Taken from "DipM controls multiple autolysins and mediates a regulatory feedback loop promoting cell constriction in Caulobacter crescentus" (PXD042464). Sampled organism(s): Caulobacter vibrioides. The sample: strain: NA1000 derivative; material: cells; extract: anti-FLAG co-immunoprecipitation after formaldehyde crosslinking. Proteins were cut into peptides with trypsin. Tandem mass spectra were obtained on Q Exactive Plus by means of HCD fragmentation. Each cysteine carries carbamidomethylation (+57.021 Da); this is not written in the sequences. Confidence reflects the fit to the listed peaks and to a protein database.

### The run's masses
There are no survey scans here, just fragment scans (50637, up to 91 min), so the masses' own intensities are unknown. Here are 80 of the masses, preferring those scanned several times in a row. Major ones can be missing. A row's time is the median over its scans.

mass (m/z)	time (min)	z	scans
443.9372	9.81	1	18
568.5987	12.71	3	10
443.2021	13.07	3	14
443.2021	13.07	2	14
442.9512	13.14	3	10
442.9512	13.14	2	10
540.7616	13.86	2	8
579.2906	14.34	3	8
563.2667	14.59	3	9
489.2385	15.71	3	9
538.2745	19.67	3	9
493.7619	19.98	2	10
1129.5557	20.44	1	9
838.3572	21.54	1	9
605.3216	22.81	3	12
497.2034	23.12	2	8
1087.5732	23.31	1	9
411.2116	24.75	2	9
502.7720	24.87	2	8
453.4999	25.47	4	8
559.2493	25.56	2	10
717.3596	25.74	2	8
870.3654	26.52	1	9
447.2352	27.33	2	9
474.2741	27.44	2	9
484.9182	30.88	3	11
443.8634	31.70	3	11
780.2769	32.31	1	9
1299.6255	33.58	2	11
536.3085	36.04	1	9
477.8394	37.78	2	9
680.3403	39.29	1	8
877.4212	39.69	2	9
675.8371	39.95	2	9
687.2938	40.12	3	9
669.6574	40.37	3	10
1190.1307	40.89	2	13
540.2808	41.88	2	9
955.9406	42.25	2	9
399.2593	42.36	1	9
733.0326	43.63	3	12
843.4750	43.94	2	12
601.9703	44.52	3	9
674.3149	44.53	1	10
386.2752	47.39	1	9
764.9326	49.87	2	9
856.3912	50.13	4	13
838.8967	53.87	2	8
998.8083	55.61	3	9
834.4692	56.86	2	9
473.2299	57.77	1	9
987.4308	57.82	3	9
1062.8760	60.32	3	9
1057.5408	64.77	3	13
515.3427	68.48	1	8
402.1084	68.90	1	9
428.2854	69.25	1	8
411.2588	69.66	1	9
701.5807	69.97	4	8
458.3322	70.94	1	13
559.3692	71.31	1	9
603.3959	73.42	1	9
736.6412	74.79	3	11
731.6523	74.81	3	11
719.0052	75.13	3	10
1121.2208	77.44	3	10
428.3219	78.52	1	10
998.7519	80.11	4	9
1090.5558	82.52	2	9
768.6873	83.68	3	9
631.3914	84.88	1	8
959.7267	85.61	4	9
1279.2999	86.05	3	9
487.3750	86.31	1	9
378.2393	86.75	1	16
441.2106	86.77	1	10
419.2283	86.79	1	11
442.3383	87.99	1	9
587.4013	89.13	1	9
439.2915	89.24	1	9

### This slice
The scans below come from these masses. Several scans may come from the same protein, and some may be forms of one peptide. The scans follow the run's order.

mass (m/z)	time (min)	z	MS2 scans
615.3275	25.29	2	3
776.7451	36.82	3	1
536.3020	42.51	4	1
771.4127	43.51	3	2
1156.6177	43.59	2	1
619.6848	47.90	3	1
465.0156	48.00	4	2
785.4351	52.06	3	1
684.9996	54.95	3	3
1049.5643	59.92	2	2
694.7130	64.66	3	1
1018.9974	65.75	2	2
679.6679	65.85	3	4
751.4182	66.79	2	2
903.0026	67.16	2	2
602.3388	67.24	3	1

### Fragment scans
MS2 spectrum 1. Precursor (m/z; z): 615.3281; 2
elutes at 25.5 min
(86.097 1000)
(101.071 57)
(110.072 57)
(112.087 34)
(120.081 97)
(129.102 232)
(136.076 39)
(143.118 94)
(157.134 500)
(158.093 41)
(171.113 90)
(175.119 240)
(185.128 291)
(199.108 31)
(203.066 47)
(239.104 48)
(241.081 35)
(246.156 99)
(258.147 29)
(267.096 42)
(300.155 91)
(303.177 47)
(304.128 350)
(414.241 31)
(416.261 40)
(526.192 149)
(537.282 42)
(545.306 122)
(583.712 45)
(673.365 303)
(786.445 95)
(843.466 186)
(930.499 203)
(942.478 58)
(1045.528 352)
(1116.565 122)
First choice: LADSGIQELQR [confident, 99%]
Peak annotations:
imm L/I 86.097
imm Q 101.071
imm R-NH3 112.087
int GI-CO 143.118
a2 157.134
y1-NH3 158.093
int GI 171.113
y1 175.119
b2 185.128
int DS 203.066
int SGI 258.147
b3 300.155
y2 303.177
y3 416.261
y4 545.306
y5 673.365
y6 786.445
y7 843.466
y8 930.499
y9 1045.528
y10 1116.565

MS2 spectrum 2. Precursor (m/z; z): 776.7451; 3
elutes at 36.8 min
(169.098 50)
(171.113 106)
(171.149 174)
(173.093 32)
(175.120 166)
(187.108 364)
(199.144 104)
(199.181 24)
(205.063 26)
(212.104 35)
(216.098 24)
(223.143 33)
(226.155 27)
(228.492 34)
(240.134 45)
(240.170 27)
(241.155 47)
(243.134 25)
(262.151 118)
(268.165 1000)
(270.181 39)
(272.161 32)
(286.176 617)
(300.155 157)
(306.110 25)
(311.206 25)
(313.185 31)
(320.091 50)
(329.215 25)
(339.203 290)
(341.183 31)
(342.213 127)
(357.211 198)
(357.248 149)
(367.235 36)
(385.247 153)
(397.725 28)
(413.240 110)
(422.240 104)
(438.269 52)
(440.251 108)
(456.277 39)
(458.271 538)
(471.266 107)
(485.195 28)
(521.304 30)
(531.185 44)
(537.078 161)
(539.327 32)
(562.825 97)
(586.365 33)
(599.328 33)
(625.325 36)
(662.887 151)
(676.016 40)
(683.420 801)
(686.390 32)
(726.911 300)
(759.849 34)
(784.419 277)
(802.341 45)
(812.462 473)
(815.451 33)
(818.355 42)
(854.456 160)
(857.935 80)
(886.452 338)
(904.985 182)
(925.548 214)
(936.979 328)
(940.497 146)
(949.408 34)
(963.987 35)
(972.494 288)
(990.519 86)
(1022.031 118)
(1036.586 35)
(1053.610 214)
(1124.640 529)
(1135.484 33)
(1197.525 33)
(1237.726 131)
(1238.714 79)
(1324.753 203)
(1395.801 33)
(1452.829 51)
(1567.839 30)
First choice: VSVVATGM[Oxidation]DGASIAQIEPKPVSR [confident, 99%]
Peak annotations:
b2-H2O 169.098
int VA 171.113
int VV-CO 171.149
int AT 173.093
y1 175.120
b2 187.108
int VV 199.144
int GM[Oxidation] 205.063
int GAS 216.098
int PK 226.155
int IE 243.134
y2 262.151
b3-H2O 268.165
int VVA 270.181
int VAT 272.161
b3 286.176
int TGM[Oxidation] 306.110
int IAQ 313.185
int GM[Oxidation]D 320.091
y6^2 342.213
int SVVA 357.211
a4 357.248
b4-H2O 367.235
b4 385.247
y7-H2O^2 397.725
b5-H2O 438.269
b5 456.277
y4 458.271
y10^2 562.825
y5 586.365
y12^2 662.887
y6 683.420
y14^2 726.911
y15^2 784.419
y7 812.462
y17-CH4SO^2 854.456
y16^2 857.935
y17^2 886.452
y8 925.548
y18^2 936.979
y19-CH4SO^2 940.497
y19-NH3^2 963.987
y19^2 972.494
y20^2 1022.031
y9-NH3 1036.586
y9 1053.610
y10 1124.640
y11 1237.726
y12 1324.753
y13 1395.801
y14 1452.829
y15 1567.839

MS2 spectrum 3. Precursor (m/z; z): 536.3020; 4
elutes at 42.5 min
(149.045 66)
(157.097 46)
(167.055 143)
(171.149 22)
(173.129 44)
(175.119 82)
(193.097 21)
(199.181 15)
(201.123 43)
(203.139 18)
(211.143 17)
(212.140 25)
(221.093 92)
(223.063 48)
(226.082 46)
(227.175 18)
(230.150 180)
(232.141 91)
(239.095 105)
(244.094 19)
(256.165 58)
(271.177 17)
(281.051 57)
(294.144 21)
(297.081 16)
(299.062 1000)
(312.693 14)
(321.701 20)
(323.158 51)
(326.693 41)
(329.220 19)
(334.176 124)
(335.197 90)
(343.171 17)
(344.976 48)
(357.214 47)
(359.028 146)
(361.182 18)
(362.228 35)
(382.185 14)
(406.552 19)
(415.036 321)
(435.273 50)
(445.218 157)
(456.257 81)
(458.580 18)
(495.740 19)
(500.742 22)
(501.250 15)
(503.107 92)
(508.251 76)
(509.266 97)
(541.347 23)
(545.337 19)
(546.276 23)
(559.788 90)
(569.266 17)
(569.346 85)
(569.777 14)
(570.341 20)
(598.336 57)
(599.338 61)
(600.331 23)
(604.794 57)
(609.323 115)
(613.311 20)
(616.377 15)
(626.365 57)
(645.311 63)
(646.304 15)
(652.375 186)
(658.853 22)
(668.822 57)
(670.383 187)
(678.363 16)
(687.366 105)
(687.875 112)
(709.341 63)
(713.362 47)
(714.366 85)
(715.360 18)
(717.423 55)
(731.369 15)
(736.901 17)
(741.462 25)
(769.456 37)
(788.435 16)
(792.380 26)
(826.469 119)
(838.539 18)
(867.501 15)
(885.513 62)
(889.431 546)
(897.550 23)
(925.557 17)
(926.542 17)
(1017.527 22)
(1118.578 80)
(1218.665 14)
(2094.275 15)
First choice: ERGILTVGVVTKPFHFEGR [confident, 99%]
Peak annotations:
y1 175.119
y2 232.141
int VGV 256.165
y5^2 323.158
b6-H2O^2 326.693
int VTK 329.220
b3 343.171
int TVGV 357.214
y3 361.182
int PFH 382.185
y10^3 406.552
y7^2 445.218
b4 456.257
y12^3 458.580
y4 508.251
y8^2 509.266
a5 541.347
y9^2 559.788
b5 569.346
y10^2 609.323
y5 645.311
b6-H2O 652.375
y11^2 658.853
b6 670.383
y12-H2O^2 678.363
y12^2 687.366
y13^2 736.901
a7 741.462
b7 769.456
y6 792.380
b8 826.469
y7 889.431
a9 897.550
b9 925.557
y8 1017.527
y9 1118.578

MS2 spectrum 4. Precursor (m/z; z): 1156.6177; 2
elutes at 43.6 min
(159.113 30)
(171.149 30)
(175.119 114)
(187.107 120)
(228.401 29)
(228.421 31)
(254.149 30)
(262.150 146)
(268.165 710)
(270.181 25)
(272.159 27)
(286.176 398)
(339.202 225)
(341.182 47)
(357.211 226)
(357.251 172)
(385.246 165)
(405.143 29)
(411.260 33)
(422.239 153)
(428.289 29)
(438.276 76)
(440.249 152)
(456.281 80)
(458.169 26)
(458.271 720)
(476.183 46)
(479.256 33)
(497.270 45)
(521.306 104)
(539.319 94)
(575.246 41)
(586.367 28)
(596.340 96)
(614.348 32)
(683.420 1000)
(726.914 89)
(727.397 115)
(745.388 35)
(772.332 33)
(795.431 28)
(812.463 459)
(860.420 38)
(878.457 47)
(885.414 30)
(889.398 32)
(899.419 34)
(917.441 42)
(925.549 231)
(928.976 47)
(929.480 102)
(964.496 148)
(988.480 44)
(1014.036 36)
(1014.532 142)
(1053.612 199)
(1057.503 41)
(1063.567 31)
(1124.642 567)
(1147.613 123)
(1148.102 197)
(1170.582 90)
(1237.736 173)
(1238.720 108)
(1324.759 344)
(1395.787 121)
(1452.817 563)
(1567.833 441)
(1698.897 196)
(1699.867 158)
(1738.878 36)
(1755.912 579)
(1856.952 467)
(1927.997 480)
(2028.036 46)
Relative to scan 2, the neutral mass is about 15.99 Da lighter. Shared peaks include that scan's y9, y10, y11, y12, y13, y14, y14^2 and y15. Shifted by that mass, divided by the ion's charge: scan 2's y17^2 to 878.457, y18^2 to 928.976, y19^2 to 964.496, y20^2 to 1014.036.
First choice: VSVVATGMDGASIAQIEPKPVSR [confident, 99%]
Peak annotations:
a2 159.113
y1 175.119
b2 187.107
int VAT-H2O 254.149
y2 262.150
b3-H2O 268.165
int VVA 270.181
int VAT 272.159
b3 286.176
int SVVA 357.211
a4 357.251
b4 385.246
int TGMD 405.143
a5 428.289
b5-H2O 438.276
b5 456.281
y4 458.271
b6-H2O 539.319
y5 586.367
b7-H2O 596.340
b7 614.348
y6 683.420
y14^2 726.914
b8 745.388
y7-NH3 795.431
y7 812.463
b9 860.420
y17^2 878.457
b10-H2O 899.419
b10 917.441
y8 925.549
y18^2 928.976
y18^2+i 929.480
y19^2 964.496
b11 988.480
y20^2 1014.036
y9 1053.612
b12-H2O 1057.503
y21^2 1063.567
y10 1124.642
precursor-H2O^2 1147.613
precursor-NH3^2 1148.102
b13-H2O 1170.582
y11 1237.736
y12 1324.759
y13 1395.787
y14 1452.817
y15 1567.833
y16 1698.897
y17-NH3 1738.878
y17 1755.912
y18 1856.952
y19 1927.997

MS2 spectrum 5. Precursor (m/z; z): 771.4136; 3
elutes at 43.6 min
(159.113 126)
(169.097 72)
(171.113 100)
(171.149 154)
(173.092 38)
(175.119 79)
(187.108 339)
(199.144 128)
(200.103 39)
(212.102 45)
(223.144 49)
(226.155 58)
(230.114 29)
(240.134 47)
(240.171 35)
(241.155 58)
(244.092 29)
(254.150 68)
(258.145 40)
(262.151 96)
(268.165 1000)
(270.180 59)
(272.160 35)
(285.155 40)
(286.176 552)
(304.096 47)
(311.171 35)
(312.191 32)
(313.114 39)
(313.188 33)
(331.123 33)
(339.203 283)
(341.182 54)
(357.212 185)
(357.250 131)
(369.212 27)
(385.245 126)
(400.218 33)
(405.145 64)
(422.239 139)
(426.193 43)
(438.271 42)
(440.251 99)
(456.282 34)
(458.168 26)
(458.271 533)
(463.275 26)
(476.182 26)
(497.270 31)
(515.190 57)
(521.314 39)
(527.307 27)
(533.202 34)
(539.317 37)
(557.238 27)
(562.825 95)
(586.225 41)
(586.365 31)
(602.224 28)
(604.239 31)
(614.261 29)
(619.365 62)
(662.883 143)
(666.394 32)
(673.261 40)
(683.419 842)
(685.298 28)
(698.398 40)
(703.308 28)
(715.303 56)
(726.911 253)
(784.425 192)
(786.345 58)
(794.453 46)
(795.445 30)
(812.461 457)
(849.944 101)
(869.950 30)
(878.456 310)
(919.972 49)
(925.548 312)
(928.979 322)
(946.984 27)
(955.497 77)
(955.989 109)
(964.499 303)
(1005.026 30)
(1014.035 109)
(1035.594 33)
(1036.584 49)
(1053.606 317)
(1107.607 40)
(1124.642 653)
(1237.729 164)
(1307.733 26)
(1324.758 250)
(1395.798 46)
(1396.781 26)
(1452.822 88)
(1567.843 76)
The same neutral mass as scan 4, at another charge and at about the same time. Shared peaks include scan 4's y13, y14, y14^2, y15, y17^2, y18^2, y19^2 and y20^2.
First choice: VSVVATGMDGASIAQIEPKPVSR [confident, 99%]
Peak annotations:
a2 159.113
b2-H2O 169.097
int VA 171.113
int VV-CO 171.149
int AT 173.092
y1 175.119
b2 187.108
int VV 199.144
int AQ 200.103
int ATG-H2O 212.102
int PK 226.155
int ATG 230.114
int DGA 244.092
int VAT-H2O 254.150
y2 262.151
b3-H2O 268.165
int VVA 270.180
int VAT 272.160
b3 286.176
int GMD 304.096
int IAQ 313.188
int DGAS 331.123
int SVVA 357.212
a4 357.250
b4 385.245
int SIAQ 400.218
int TGMD 405.145
b5-H2O 438.271
b5 456.282
y4 458.271
y8^2 463.275
y9^2 527.307
b6-H2O 539.317
y10^2 562.825
y5 586.365
y11^2 619.365
y12^2 662.883
y6-NH3 666.394
y6 683.419
y13^2 698.398
y14^2 726.911
y15^2 784.425
y7-H2O 794.453
y7 812.461
y16^2 849.944
y17-NH3^2 869.950
y17^2 878.456
y18-H2O^2 919.972
y8 925.548
y18^2 928.979
y19-H2O^2 955.497
y19-NH3^2 955.989
y19^2 964.499
y20-H2O^2 1005.026
y20^2 1014.035
y9-H2O 1035.594
y9-NH3 1036.584
y9 1053.606
y10-NH3 1107.607
y10 1124.642
y11 1237.729
y12-NH3 1307.733
y12 1324.758
y13 1395.798
y14 1452.822
y15 1567.843

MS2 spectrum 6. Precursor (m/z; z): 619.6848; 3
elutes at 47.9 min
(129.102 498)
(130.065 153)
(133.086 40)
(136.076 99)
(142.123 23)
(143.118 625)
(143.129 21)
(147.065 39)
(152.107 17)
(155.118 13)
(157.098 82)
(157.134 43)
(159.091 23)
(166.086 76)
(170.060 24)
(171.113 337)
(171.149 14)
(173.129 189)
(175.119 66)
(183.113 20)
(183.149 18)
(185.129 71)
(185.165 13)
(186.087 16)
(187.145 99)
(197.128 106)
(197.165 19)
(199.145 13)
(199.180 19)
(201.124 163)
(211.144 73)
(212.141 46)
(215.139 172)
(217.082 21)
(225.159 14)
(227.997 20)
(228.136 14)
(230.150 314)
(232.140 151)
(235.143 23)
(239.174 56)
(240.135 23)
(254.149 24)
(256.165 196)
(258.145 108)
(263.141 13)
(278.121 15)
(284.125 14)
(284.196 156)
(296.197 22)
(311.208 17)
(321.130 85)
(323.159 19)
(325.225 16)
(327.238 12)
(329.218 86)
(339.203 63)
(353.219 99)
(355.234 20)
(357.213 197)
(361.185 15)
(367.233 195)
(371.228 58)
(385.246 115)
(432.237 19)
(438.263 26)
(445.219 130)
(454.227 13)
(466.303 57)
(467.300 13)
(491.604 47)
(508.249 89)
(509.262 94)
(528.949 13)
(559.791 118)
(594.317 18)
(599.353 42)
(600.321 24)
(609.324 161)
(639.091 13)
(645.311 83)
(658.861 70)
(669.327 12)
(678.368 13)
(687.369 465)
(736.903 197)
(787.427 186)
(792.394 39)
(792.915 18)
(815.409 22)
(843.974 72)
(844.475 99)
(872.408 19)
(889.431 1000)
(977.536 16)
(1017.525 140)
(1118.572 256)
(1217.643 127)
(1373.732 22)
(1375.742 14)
Relative to scan 3, the neutral mass is about 285.15 Da lighter. Shared peaks include that scan's y8, y8^2, y9, y9^2, y10^2, y11^2, y12^2 and y13^2. Shifted by that mass: that scan's b4 to 171.113 (b2 here), b5 to 284.196 (b3 here), b6 to 385.246 (b4 here).
First choice: GILTVGVVTKPFHFEGR [confident, 99%]
Peak annotations:
int VG-CO 129.102
a2 143.118
int VG 157.098
b2 171.113
int VV-CO 171.149
int TV-CO 173.129
y1 175.119
int TV-H2O 183.113
int LT-CO 187.145
int LT-H2O 197.128
int VV 199.145
int TV 201.124
int TK-H2O 212.141
int LT 215.139
int TK 230.150
y2 232.140
int TVG-H2O 240.135
int VGV 256.165
int TVG 258.145
b3 284.196
int VTK-H2O 311.208
y5^2 323.159
int VTK 329.218
int VGVV 355.234
int TVGV 357.213
y3 361.185
b4-H2O 367.233
int LTVG 371.228
b4 385.246
y7^2 445.219
b5-H2O 466.303
y4 508.249
y8^2 509.262
y9^2 559.791
y10-H2O^2 600.321
y10^2 609.324
y5 645.311
y11^2 658.861
y12-H2O^2 678.368
y12^2 687.369
y13^2 736.903
y14^2 787.427
y15^2 843.974
y15^2+i 844.475
y7-NH3 872.408
y7 889.431
y8 1017.525
y9 1118.572
y10 1217.643
y12 1373.732

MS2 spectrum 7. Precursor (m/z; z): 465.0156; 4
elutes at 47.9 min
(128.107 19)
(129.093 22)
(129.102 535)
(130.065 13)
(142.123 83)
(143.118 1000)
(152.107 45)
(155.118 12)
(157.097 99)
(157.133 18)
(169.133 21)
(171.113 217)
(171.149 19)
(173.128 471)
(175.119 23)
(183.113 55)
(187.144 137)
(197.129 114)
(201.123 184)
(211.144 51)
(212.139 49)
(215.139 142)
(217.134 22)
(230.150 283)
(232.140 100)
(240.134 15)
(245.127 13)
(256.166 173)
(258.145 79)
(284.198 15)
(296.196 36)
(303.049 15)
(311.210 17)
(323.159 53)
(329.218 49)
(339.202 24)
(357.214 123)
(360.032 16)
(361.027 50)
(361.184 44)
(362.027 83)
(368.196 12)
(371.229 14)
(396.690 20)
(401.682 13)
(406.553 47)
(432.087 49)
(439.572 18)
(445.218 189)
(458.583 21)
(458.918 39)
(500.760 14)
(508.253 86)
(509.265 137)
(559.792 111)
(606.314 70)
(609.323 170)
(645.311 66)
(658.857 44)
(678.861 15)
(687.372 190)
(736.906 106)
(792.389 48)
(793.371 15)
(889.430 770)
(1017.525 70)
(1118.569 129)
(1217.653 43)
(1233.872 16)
The same neutral mass as scan 6, in a different charge state and at about the same time. The peaks in common include scan 6's y8^2, y9, y9^2, y10, y10^2, y11^2, y12^2 and y13^2.
First choice: GILTVGVVTKPFHFEGR [confident, 99%]
Peak annotations:
int VG-CO 129.102
a2 143.118
int VG 157.097
b2 171.113
int TV-CO 173.128
y1 175.119
int TV-H2O 183.113
int LT-CO 187.144
int LT-H2O 197.129
int TV 201.123
int TK-H2O 212.139
int LT 215.139
int PF-CO 217.134
int TK 230.150
y2 232.140
int TVG-H2O 240.134
int PF 245.127
int VGV 256.166
int TVG 258.145
b3 284.198
int VTK-H2O 311.210
y5^2 323.159
int VTK 329.218
int TVGV 357.214
y3 361.184
int LTVG 371.229
y6^2 396.690
y10^3 406.553
y11^3 439.572
y7^2 445.218
y12^3 458.583
y8-NH3^2 500.760
y4 508.253
y8^2 509.265
y9^2 559.792
y10^2 609.323
y5 645.311
y11^2 658.857
y12-NH3^2 678.861
y12^2 687.372
y13^2 736.906
y6 792.389
y7 889.430
y8 1017.525
y9 1118.569
y10 1217.653

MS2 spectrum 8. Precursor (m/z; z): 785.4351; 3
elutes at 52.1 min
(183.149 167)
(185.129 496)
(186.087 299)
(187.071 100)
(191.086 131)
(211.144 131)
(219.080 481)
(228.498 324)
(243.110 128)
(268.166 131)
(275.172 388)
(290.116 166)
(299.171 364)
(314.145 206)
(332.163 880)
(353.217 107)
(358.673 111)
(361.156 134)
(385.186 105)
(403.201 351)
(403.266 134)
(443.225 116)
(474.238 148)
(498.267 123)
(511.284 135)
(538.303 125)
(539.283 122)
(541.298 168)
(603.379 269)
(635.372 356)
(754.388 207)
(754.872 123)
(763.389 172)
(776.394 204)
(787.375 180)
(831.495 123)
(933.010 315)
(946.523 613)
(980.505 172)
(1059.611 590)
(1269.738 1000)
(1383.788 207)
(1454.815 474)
First choice: ALM[Oxidation]AAQNAIANPLLDEVSLKGAK [probable, 90%]
Peak annotations:
int PL-CO 183.149
b2 185.129
int NA 186.087
int M[Oxidation]A-CO 191.086
int PL 211.144
int M[Oxidation]A 219.080
int QN 243.110
b3-CH4SO 268.166
y3 275.172
int M[Oxidation]AA 290.116
int NAI 299.171
int AQN 314.145
b3 332.163
b4-H2O 385.186
b4 403.201
y4 403.266
b5 474.238
y6 603.379
y12^2 635.372
b8 787.375
y8 831.495
y9 946.523
y10 1059.611
y12 1269.738
y13 1383.788
y14 1454.815

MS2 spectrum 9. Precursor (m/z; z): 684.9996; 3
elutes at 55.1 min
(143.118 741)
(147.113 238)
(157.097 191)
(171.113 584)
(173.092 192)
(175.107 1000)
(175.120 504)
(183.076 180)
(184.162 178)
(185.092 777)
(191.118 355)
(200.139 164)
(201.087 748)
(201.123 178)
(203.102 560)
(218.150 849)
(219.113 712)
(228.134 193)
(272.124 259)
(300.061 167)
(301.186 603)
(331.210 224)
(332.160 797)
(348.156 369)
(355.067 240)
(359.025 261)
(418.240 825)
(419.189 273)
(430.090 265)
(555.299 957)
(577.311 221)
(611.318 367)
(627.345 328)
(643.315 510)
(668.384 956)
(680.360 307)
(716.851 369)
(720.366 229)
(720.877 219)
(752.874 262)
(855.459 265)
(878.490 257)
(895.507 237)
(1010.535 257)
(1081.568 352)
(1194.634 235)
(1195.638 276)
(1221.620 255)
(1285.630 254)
First choice: TTFAEAFGM[Oxidation]ADQVLHSGVR [confident, 99%]
Peak annotations:
int GV 157.097
int AE-CO 173.092
a2 175.107
y1 175.120
int AE-H2O 183.076
b2-H2O 185.092
int FA-CO 191.118
int QV-CO 200.139
int AE 201.087
b2 203.102
int FA 219.113
int QV 228.134
int AEA 272.124
y3 331.210
b3-H2O 332.160
int FAE 348.156
y4 418.240
int FAEA 419.189
y5 555.299
y12-CH4SO^2 611.318
y12^2 643.315
y6 668.384
y13^2 716.851
y8-NH3 878.490
y8 895.507
y9 1010.535
y10 1081.568
y12 1285.630

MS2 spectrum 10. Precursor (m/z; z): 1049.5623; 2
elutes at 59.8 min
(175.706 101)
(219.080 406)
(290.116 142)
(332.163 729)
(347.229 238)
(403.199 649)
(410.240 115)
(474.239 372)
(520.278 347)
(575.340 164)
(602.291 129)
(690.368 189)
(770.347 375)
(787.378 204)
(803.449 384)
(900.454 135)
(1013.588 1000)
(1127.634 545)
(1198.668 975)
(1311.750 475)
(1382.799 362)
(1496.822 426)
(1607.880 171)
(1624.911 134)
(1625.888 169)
Compared with scan 8, this peptide measures about 256.17 Da lighter. Shared peaks include that scan's b3, b4, b5 and b8. Shifted by that mass: that scan's y10 to 803.449 (y7 here), y13 to 1127.634 (y10 here), y14 to 1198.668 (y11 here).
First choice: ALM[Oxidation]AAQNAIANPLLDEVSLK [confident, 98%]
Peak annotations:
int M[Oxidation]A 219.080
int M[Oxidation]AA 290.116
b3 332.163
y3 347.229
b4 403.199
b5-CH4SO 410.240
b5 474.239
y5 575.340
b6 602.291
y6 690.368
b8-NH3 770.347
b8 787.378
y7 803.449
b9 900.454
y9 1013.588
y10 1127.634
y11 1198.668
y12 1311.750
y13 1382.799
y14 1496.822
y15-NH3 1607.880
y15 1624.911

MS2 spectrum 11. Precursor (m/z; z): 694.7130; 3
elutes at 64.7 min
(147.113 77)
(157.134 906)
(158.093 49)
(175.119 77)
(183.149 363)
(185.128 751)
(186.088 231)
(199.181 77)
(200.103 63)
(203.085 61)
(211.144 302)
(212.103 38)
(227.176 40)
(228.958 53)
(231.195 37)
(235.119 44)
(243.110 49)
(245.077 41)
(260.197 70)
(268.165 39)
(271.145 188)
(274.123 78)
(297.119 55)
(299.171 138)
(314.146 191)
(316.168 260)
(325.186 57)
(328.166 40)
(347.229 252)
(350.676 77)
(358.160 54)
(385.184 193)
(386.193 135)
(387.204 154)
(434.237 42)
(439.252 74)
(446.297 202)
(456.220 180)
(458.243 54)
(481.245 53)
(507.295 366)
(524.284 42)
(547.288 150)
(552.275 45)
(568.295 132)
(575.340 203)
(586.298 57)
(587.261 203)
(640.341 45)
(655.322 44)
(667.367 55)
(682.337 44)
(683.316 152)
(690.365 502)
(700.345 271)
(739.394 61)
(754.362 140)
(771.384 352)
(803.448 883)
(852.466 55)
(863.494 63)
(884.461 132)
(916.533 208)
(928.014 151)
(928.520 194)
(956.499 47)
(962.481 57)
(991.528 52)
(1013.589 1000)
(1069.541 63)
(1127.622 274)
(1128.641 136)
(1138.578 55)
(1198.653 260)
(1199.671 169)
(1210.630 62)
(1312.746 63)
Compared with scan 10, this peptide measures about 15.99 Da lighter. Recurring here: scan 10's y3, y5, y6, y7, y9, y10 and y11. Moved by the same mass: that scan's b3 to 316.168, b4 to 387.204, b5 to 458.243, b6 to 586.298, b8 to 771.384.
First choice: ALMAAQNAIANPLLDEVSLK [confident, 99%]
Peak annotations:
y1 147.113
a2 157.134
int NA-CO 158.093
int PL-CO 183.149
b2 185.128
int NA 186.088
int LL-CO 199.181
int AQ 200.103
int MA 203.085
int PL 211.144
int NP 212.103
int LL 227.176
int QN 243.110
int DE 245.077
y2 260.197
int MAA 274.123
int NAI 299.171
int AQN 314.146
b3 316.168
int NPL 325.186
y3 347.229
int LDE 358.160
int AAQN 385.184
b4 387.204
int PLLD 439.252
y4 446.297
b5 458.243
y9^2 507.295
b6-H2O 568.295
y5 575.340
b6 586.298
int PLLDEV 667.367
b7-H2O 682.337
b7-NH3 683.316
y6 690.365
b7 700.345
b8-NH3 754.362
b8 771.384
y7 803.448
b9 884.461
y8 916.533
y9 1013.589
b11 1069.541
y10 1127.622
y11 1198.653

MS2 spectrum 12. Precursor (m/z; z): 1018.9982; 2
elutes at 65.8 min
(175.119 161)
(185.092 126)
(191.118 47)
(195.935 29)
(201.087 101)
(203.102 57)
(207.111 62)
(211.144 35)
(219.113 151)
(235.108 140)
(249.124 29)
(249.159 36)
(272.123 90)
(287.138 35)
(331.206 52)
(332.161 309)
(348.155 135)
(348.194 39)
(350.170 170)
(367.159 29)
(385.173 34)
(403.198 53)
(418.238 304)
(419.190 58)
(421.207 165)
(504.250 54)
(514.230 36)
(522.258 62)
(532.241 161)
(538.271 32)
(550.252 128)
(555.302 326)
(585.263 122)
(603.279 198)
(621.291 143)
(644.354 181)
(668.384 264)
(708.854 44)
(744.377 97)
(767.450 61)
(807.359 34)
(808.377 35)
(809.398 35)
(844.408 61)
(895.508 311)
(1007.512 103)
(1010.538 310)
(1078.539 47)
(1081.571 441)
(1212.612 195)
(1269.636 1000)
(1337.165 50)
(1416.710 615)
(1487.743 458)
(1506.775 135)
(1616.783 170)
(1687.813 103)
Against scan 9, this peptide measures about 16.00 Da lighter. Recurring here: that scan's y1, y3, y4, y5, y6, y8, y9 and y10. Shifted by that mass, divided by the ion's charge: that scan's y12 to 1269.636, y13^2 to 708.854.
First choice: TTFAEAFGMADQVLHSGVR [confident, 99%]
Peak annotations:
y1 175.119
b2-H2O 185.092
int FA-CO 191.118
int AE 201.087
b2 203.102
int FA 219.113
int TF 249.124
int AEA 272.123
y3 331.206
b3-H2O 332.161
int FAE 348.155
b3 350.170
b4-H2O 403.198
y4 418.238
int FAEA 419.190
b4 421.207
a5 522.258
b5-H2O 532.241
y5-NH3 538.271
b5 550.252
y5 555.302
b6-H2O 603.279
b6 621.291
y6 668.384
y13^2 708.854
y14^2 744.377
y7 767.450
b8-H2O 807.359
y16^2 844.408
y8 895.508
y9 1010.538
y10 1081.571
y11 1212.612
y12 1269.636
y13 1416.710
y14 1487.743
y15 1616.783
y16 1687.813

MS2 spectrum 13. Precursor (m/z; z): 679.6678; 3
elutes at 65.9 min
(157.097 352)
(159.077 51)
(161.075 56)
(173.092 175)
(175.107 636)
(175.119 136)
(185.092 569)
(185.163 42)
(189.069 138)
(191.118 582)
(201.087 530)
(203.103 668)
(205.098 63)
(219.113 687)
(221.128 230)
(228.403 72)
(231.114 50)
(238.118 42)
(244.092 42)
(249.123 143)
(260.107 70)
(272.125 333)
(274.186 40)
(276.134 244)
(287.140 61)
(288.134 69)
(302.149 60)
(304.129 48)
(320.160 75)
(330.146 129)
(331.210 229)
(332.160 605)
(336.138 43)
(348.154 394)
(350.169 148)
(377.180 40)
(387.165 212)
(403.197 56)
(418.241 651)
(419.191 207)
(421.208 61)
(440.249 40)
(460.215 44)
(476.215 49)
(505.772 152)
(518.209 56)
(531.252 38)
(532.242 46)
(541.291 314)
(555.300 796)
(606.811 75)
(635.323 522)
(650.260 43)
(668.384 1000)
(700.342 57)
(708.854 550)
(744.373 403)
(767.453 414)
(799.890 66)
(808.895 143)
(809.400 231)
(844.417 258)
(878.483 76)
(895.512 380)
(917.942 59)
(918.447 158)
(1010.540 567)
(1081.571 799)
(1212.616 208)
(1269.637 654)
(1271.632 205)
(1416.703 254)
Same neutral mass as scan 12, at another charge and at about the same time. The peaks in common include scan 12's y9, y10, y11, y12, y13, y13^2, y14^2 and y16^2.
First choice: TTFAEAFGMADQVLHSGVR [confident, 99%]
Peak annotations:
int GV 157.097
int GM-CO 161.075
int AE-CO 173.092
a2 175.107
y1 175.119
b2-H2O 185.092
int GM 189.069
int FA-CO 191.118
int AE 201.087
b2 203.103
int FG 205.098
int FA 219.113
int TF-CO 221.128
int TF-H2O 231.114
int DQ 244.092
int TF 249.123
int GMA 260.107
int AEA 272.125
y2 274.186
int AFG 276.134
int TFA-H2O 302.149
int TFA 320.160
int FAE-H2O 330.146
y3 331.210
b3-H2O 332.160
int FGM 336.138
int FAE 348.154
b3 350.169
b4-H2O 403.197
y4 418.241
int FAEA 419.191
b4 421.208
y9^2 505.772
b5-H2O 532.242
y10^2 541.291
y5 555.300
y11^2 606.811
y12^2 635.323
y6 668.384
y13-NH3^2 700.342
y13^2 708.854
y14^2 744.373
y7 767.453
y15-H2O^2 799.890
y15^2 808.895
y15^2+i 809.400
y16^2 844.417
y8-NH3 878.483
y8 895.512
y17^2 917.942
y9 1010.540
y10 1081.571
y11 1212.616
y12 1269.637
y13 1416.703

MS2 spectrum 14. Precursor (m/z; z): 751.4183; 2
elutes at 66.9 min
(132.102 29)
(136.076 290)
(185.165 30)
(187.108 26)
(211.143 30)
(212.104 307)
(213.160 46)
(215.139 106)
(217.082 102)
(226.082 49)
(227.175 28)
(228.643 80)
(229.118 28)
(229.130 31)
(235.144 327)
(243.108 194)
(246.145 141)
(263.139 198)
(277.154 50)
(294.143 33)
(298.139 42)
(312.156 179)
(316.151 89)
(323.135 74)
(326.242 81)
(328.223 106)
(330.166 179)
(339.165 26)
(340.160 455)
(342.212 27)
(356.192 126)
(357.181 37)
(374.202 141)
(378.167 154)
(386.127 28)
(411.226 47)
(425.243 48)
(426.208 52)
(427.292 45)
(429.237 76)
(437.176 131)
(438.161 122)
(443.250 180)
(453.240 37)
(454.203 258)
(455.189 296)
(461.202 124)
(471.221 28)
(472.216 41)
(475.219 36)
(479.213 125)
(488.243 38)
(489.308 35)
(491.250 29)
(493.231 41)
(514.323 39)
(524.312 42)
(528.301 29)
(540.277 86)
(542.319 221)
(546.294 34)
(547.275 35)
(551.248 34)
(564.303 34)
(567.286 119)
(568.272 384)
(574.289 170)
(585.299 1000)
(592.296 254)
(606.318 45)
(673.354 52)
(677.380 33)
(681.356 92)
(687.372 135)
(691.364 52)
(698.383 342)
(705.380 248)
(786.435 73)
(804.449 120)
First choice: YVDTLIVIPNQNL [confident, 99%]
Peak annotations:
y1 132.102
imm Y 136.076
int IV-CO 185.165
int IP 211.143
int PN 212.104
int IV 213.160
int TL 215.139
int DT 217.082
int LI 227.175
y2-NH3 229.118
a2 235.144
int NQ 243.108
y2 246.145
b2 263.139
int VDT-H2O 298.139
int DTL-H2O 312.156
int VDT 316.151
int LIV 326.242
int TLI 328.223
int DTL 330.166
int PNQ 340.160
y3-H2O 356.192
y3-NH3 357.181
y3 374.202
b3 378.167
int TLIV 427.292
int VDTL 429.237
int DTLI 443.250
int PNQN 454.203
b4-H2O 461.202
y4-NH3 471.221
b4 479.213
y4 488.243
a5 564.303
y5-NH3 568.272
b5-H2O 574.289
y5 585.299
b5 592.296
y6-NH3 681.356
b6-H2O 687.372
y6 698.383
b6 705.380
b7-H2O 786.435
b7 804.449

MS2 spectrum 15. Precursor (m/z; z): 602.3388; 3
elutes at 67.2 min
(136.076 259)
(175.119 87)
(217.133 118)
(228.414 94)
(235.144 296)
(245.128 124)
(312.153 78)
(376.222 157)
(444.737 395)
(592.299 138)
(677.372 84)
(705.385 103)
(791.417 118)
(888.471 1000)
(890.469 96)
Against scan 14, this peptide measures about 303.17 Da heavier. Shared peaks include that scan's b5 and b6. Moved by the same mass: that scan's y3 to 677.372 (y5 here), y4 to 791.417 (y6 here), y5 to 888.471 (y7 here).
First choice: YVDTLIVIPNQNLFR [probable, 90%]
Peak annotations:
imm Y 136.076
y1 175.119
a2 235.144
b2-H2O 245.128
y7^2 444.737
b5 592.299
y5 677.372
b6 705.385
y6 791.417
y7 888.471

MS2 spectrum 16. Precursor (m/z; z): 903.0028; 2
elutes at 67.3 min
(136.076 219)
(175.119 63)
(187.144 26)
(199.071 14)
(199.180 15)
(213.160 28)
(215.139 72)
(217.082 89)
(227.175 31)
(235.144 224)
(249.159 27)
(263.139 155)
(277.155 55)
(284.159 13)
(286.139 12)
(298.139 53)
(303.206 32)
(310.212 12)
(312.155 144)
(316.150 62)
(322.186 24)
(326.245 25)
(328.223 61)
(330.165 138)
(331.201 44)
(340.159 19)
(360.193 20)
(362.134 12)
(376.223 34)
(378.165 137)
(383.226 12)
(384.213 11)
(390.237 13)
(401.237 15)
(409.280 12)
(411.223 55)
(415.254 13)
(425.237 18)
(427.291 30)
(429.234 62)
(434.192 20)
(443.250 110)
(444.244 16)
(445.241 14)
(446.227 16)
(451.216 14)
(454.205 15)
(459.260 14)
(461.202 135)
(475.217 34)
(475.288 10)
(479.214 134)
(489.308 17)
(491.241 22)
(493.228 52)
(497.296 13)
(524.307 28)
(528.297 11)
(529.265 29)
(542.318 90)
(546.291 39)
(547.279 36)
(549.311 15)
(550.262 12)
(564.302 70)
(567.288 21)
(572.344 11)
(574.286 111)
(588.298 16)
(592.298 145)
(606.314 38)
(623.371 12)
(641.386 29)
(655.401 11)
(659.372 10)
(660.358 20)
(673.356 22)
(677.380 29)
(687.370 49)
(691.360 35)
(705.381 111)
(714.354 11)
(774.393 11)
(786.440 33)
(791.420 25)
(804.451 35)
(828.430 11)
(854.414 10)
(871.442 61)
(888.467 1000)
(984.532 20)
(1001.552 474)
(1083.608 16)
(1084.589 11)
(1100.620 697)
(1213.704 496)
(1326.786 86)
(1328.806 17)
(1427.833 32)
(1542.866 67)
The same neutral mass as scan 15, in a different charge state and at about the same time. Recurring here: that scan's b5, b6, y1, y6 and y7.
First choice: YVDTLIVIPNQNLFR [confident, 99%]
Peak annotations:
imm Y 136.076
y1 175.119
int TL-CO 187.144
int DT-H2O 199.071
int LI-CO 199.180
int IV 213.160
int TL 215.139
int DT 217.082
int LI 227.175
a2 235.144
b2 263.139
int VDT-H2O 298.139
int VIP 310.212
int DTL-H2O 312.155
int VDT 316.150
y2 322.186
int LIV 326.245
int TLI 328.223
int DTL 330.165
int PNQ 340.159
b3 378.165
int TLIV 427.291
int VDTL 429.234
int DTLI 443.250
a4 451.216
int PNQN 454.205
b4-H2O 461.202
b4 479.214
y4 549.311
a5 564.302
int PNQNL 567.288
b5-H2O 574.286
b5 592.298
b6-H2O 687.370
b6 705.381
int PNQNLF 714.354
y6-NH3 774.393
b7-H2O 786.440
y6 791.420
b7 804.451
y7-NH3 871.442
y7 888.467
y8-NH3 984.532
y8 1001.552
y9 1100.620
y10 1213.704
y11 1326.786
y12 1427.833
y13 1542.866

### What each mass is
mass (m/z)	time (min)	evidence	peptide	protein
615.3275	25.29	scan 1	LADSGIQELQR	ftsZ
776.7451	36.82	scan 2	VSVVATGM[Oxidation]DGASIAQIEPKPVSR	ftsZ
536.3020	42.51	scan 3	ERGILTVGVVTKPFHFEGR	ftsZ
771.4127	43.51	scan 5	VSVVATGMDGASIAQIEPKPVSR	ftsZ
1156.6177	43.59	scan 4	VSVVATGMDGASIAQIEPKPVSR	ftsZ
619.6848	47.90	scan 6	GILTVGVVTKPFHFEGR	ftsZ
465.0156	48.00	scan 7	GILTVGVVTKPFHFEGR	ftsZ
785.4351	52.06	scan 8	ALM[Oxidation]AAQNAIANPLLDEVSLKGAK	ftsZ
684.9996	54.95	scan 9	TTFAEAFGM[Oxidation]ADQVLHSGVR	ftsZ
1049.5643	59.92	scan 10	ALM[Oxidation]AAQNAIANPLLDEVSLK	ftsZ
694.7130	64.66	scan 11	ALMAAQNAIANPLLDEVSLK	ftsZ
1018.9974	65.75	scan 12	TTFAEAFGMADQVLHSGVR	ftsZ
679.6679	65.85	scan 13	TTFAEAFGMADQVLHSGVR	ftsZ
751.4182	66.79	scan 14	YVDTLIVIPNQNL	ftsZ
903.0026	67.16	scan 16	YVDTLIVIPNQNLFR	ftsZ
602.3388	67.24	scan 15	YVDTLIVIPNQNLFR	ftsZ

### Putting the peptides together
- Scans 1, 2, 3, 4, 5, 6, 7, 8, 9, 10, 11, 12, 13, 14, 15 and 16: 9 peptides of Cell division protein FtsZ (ftsZ, B8H080). These scans cover residues 126-144, 149-174, 180-198, 240-262 and 312-334 of its 508 residues.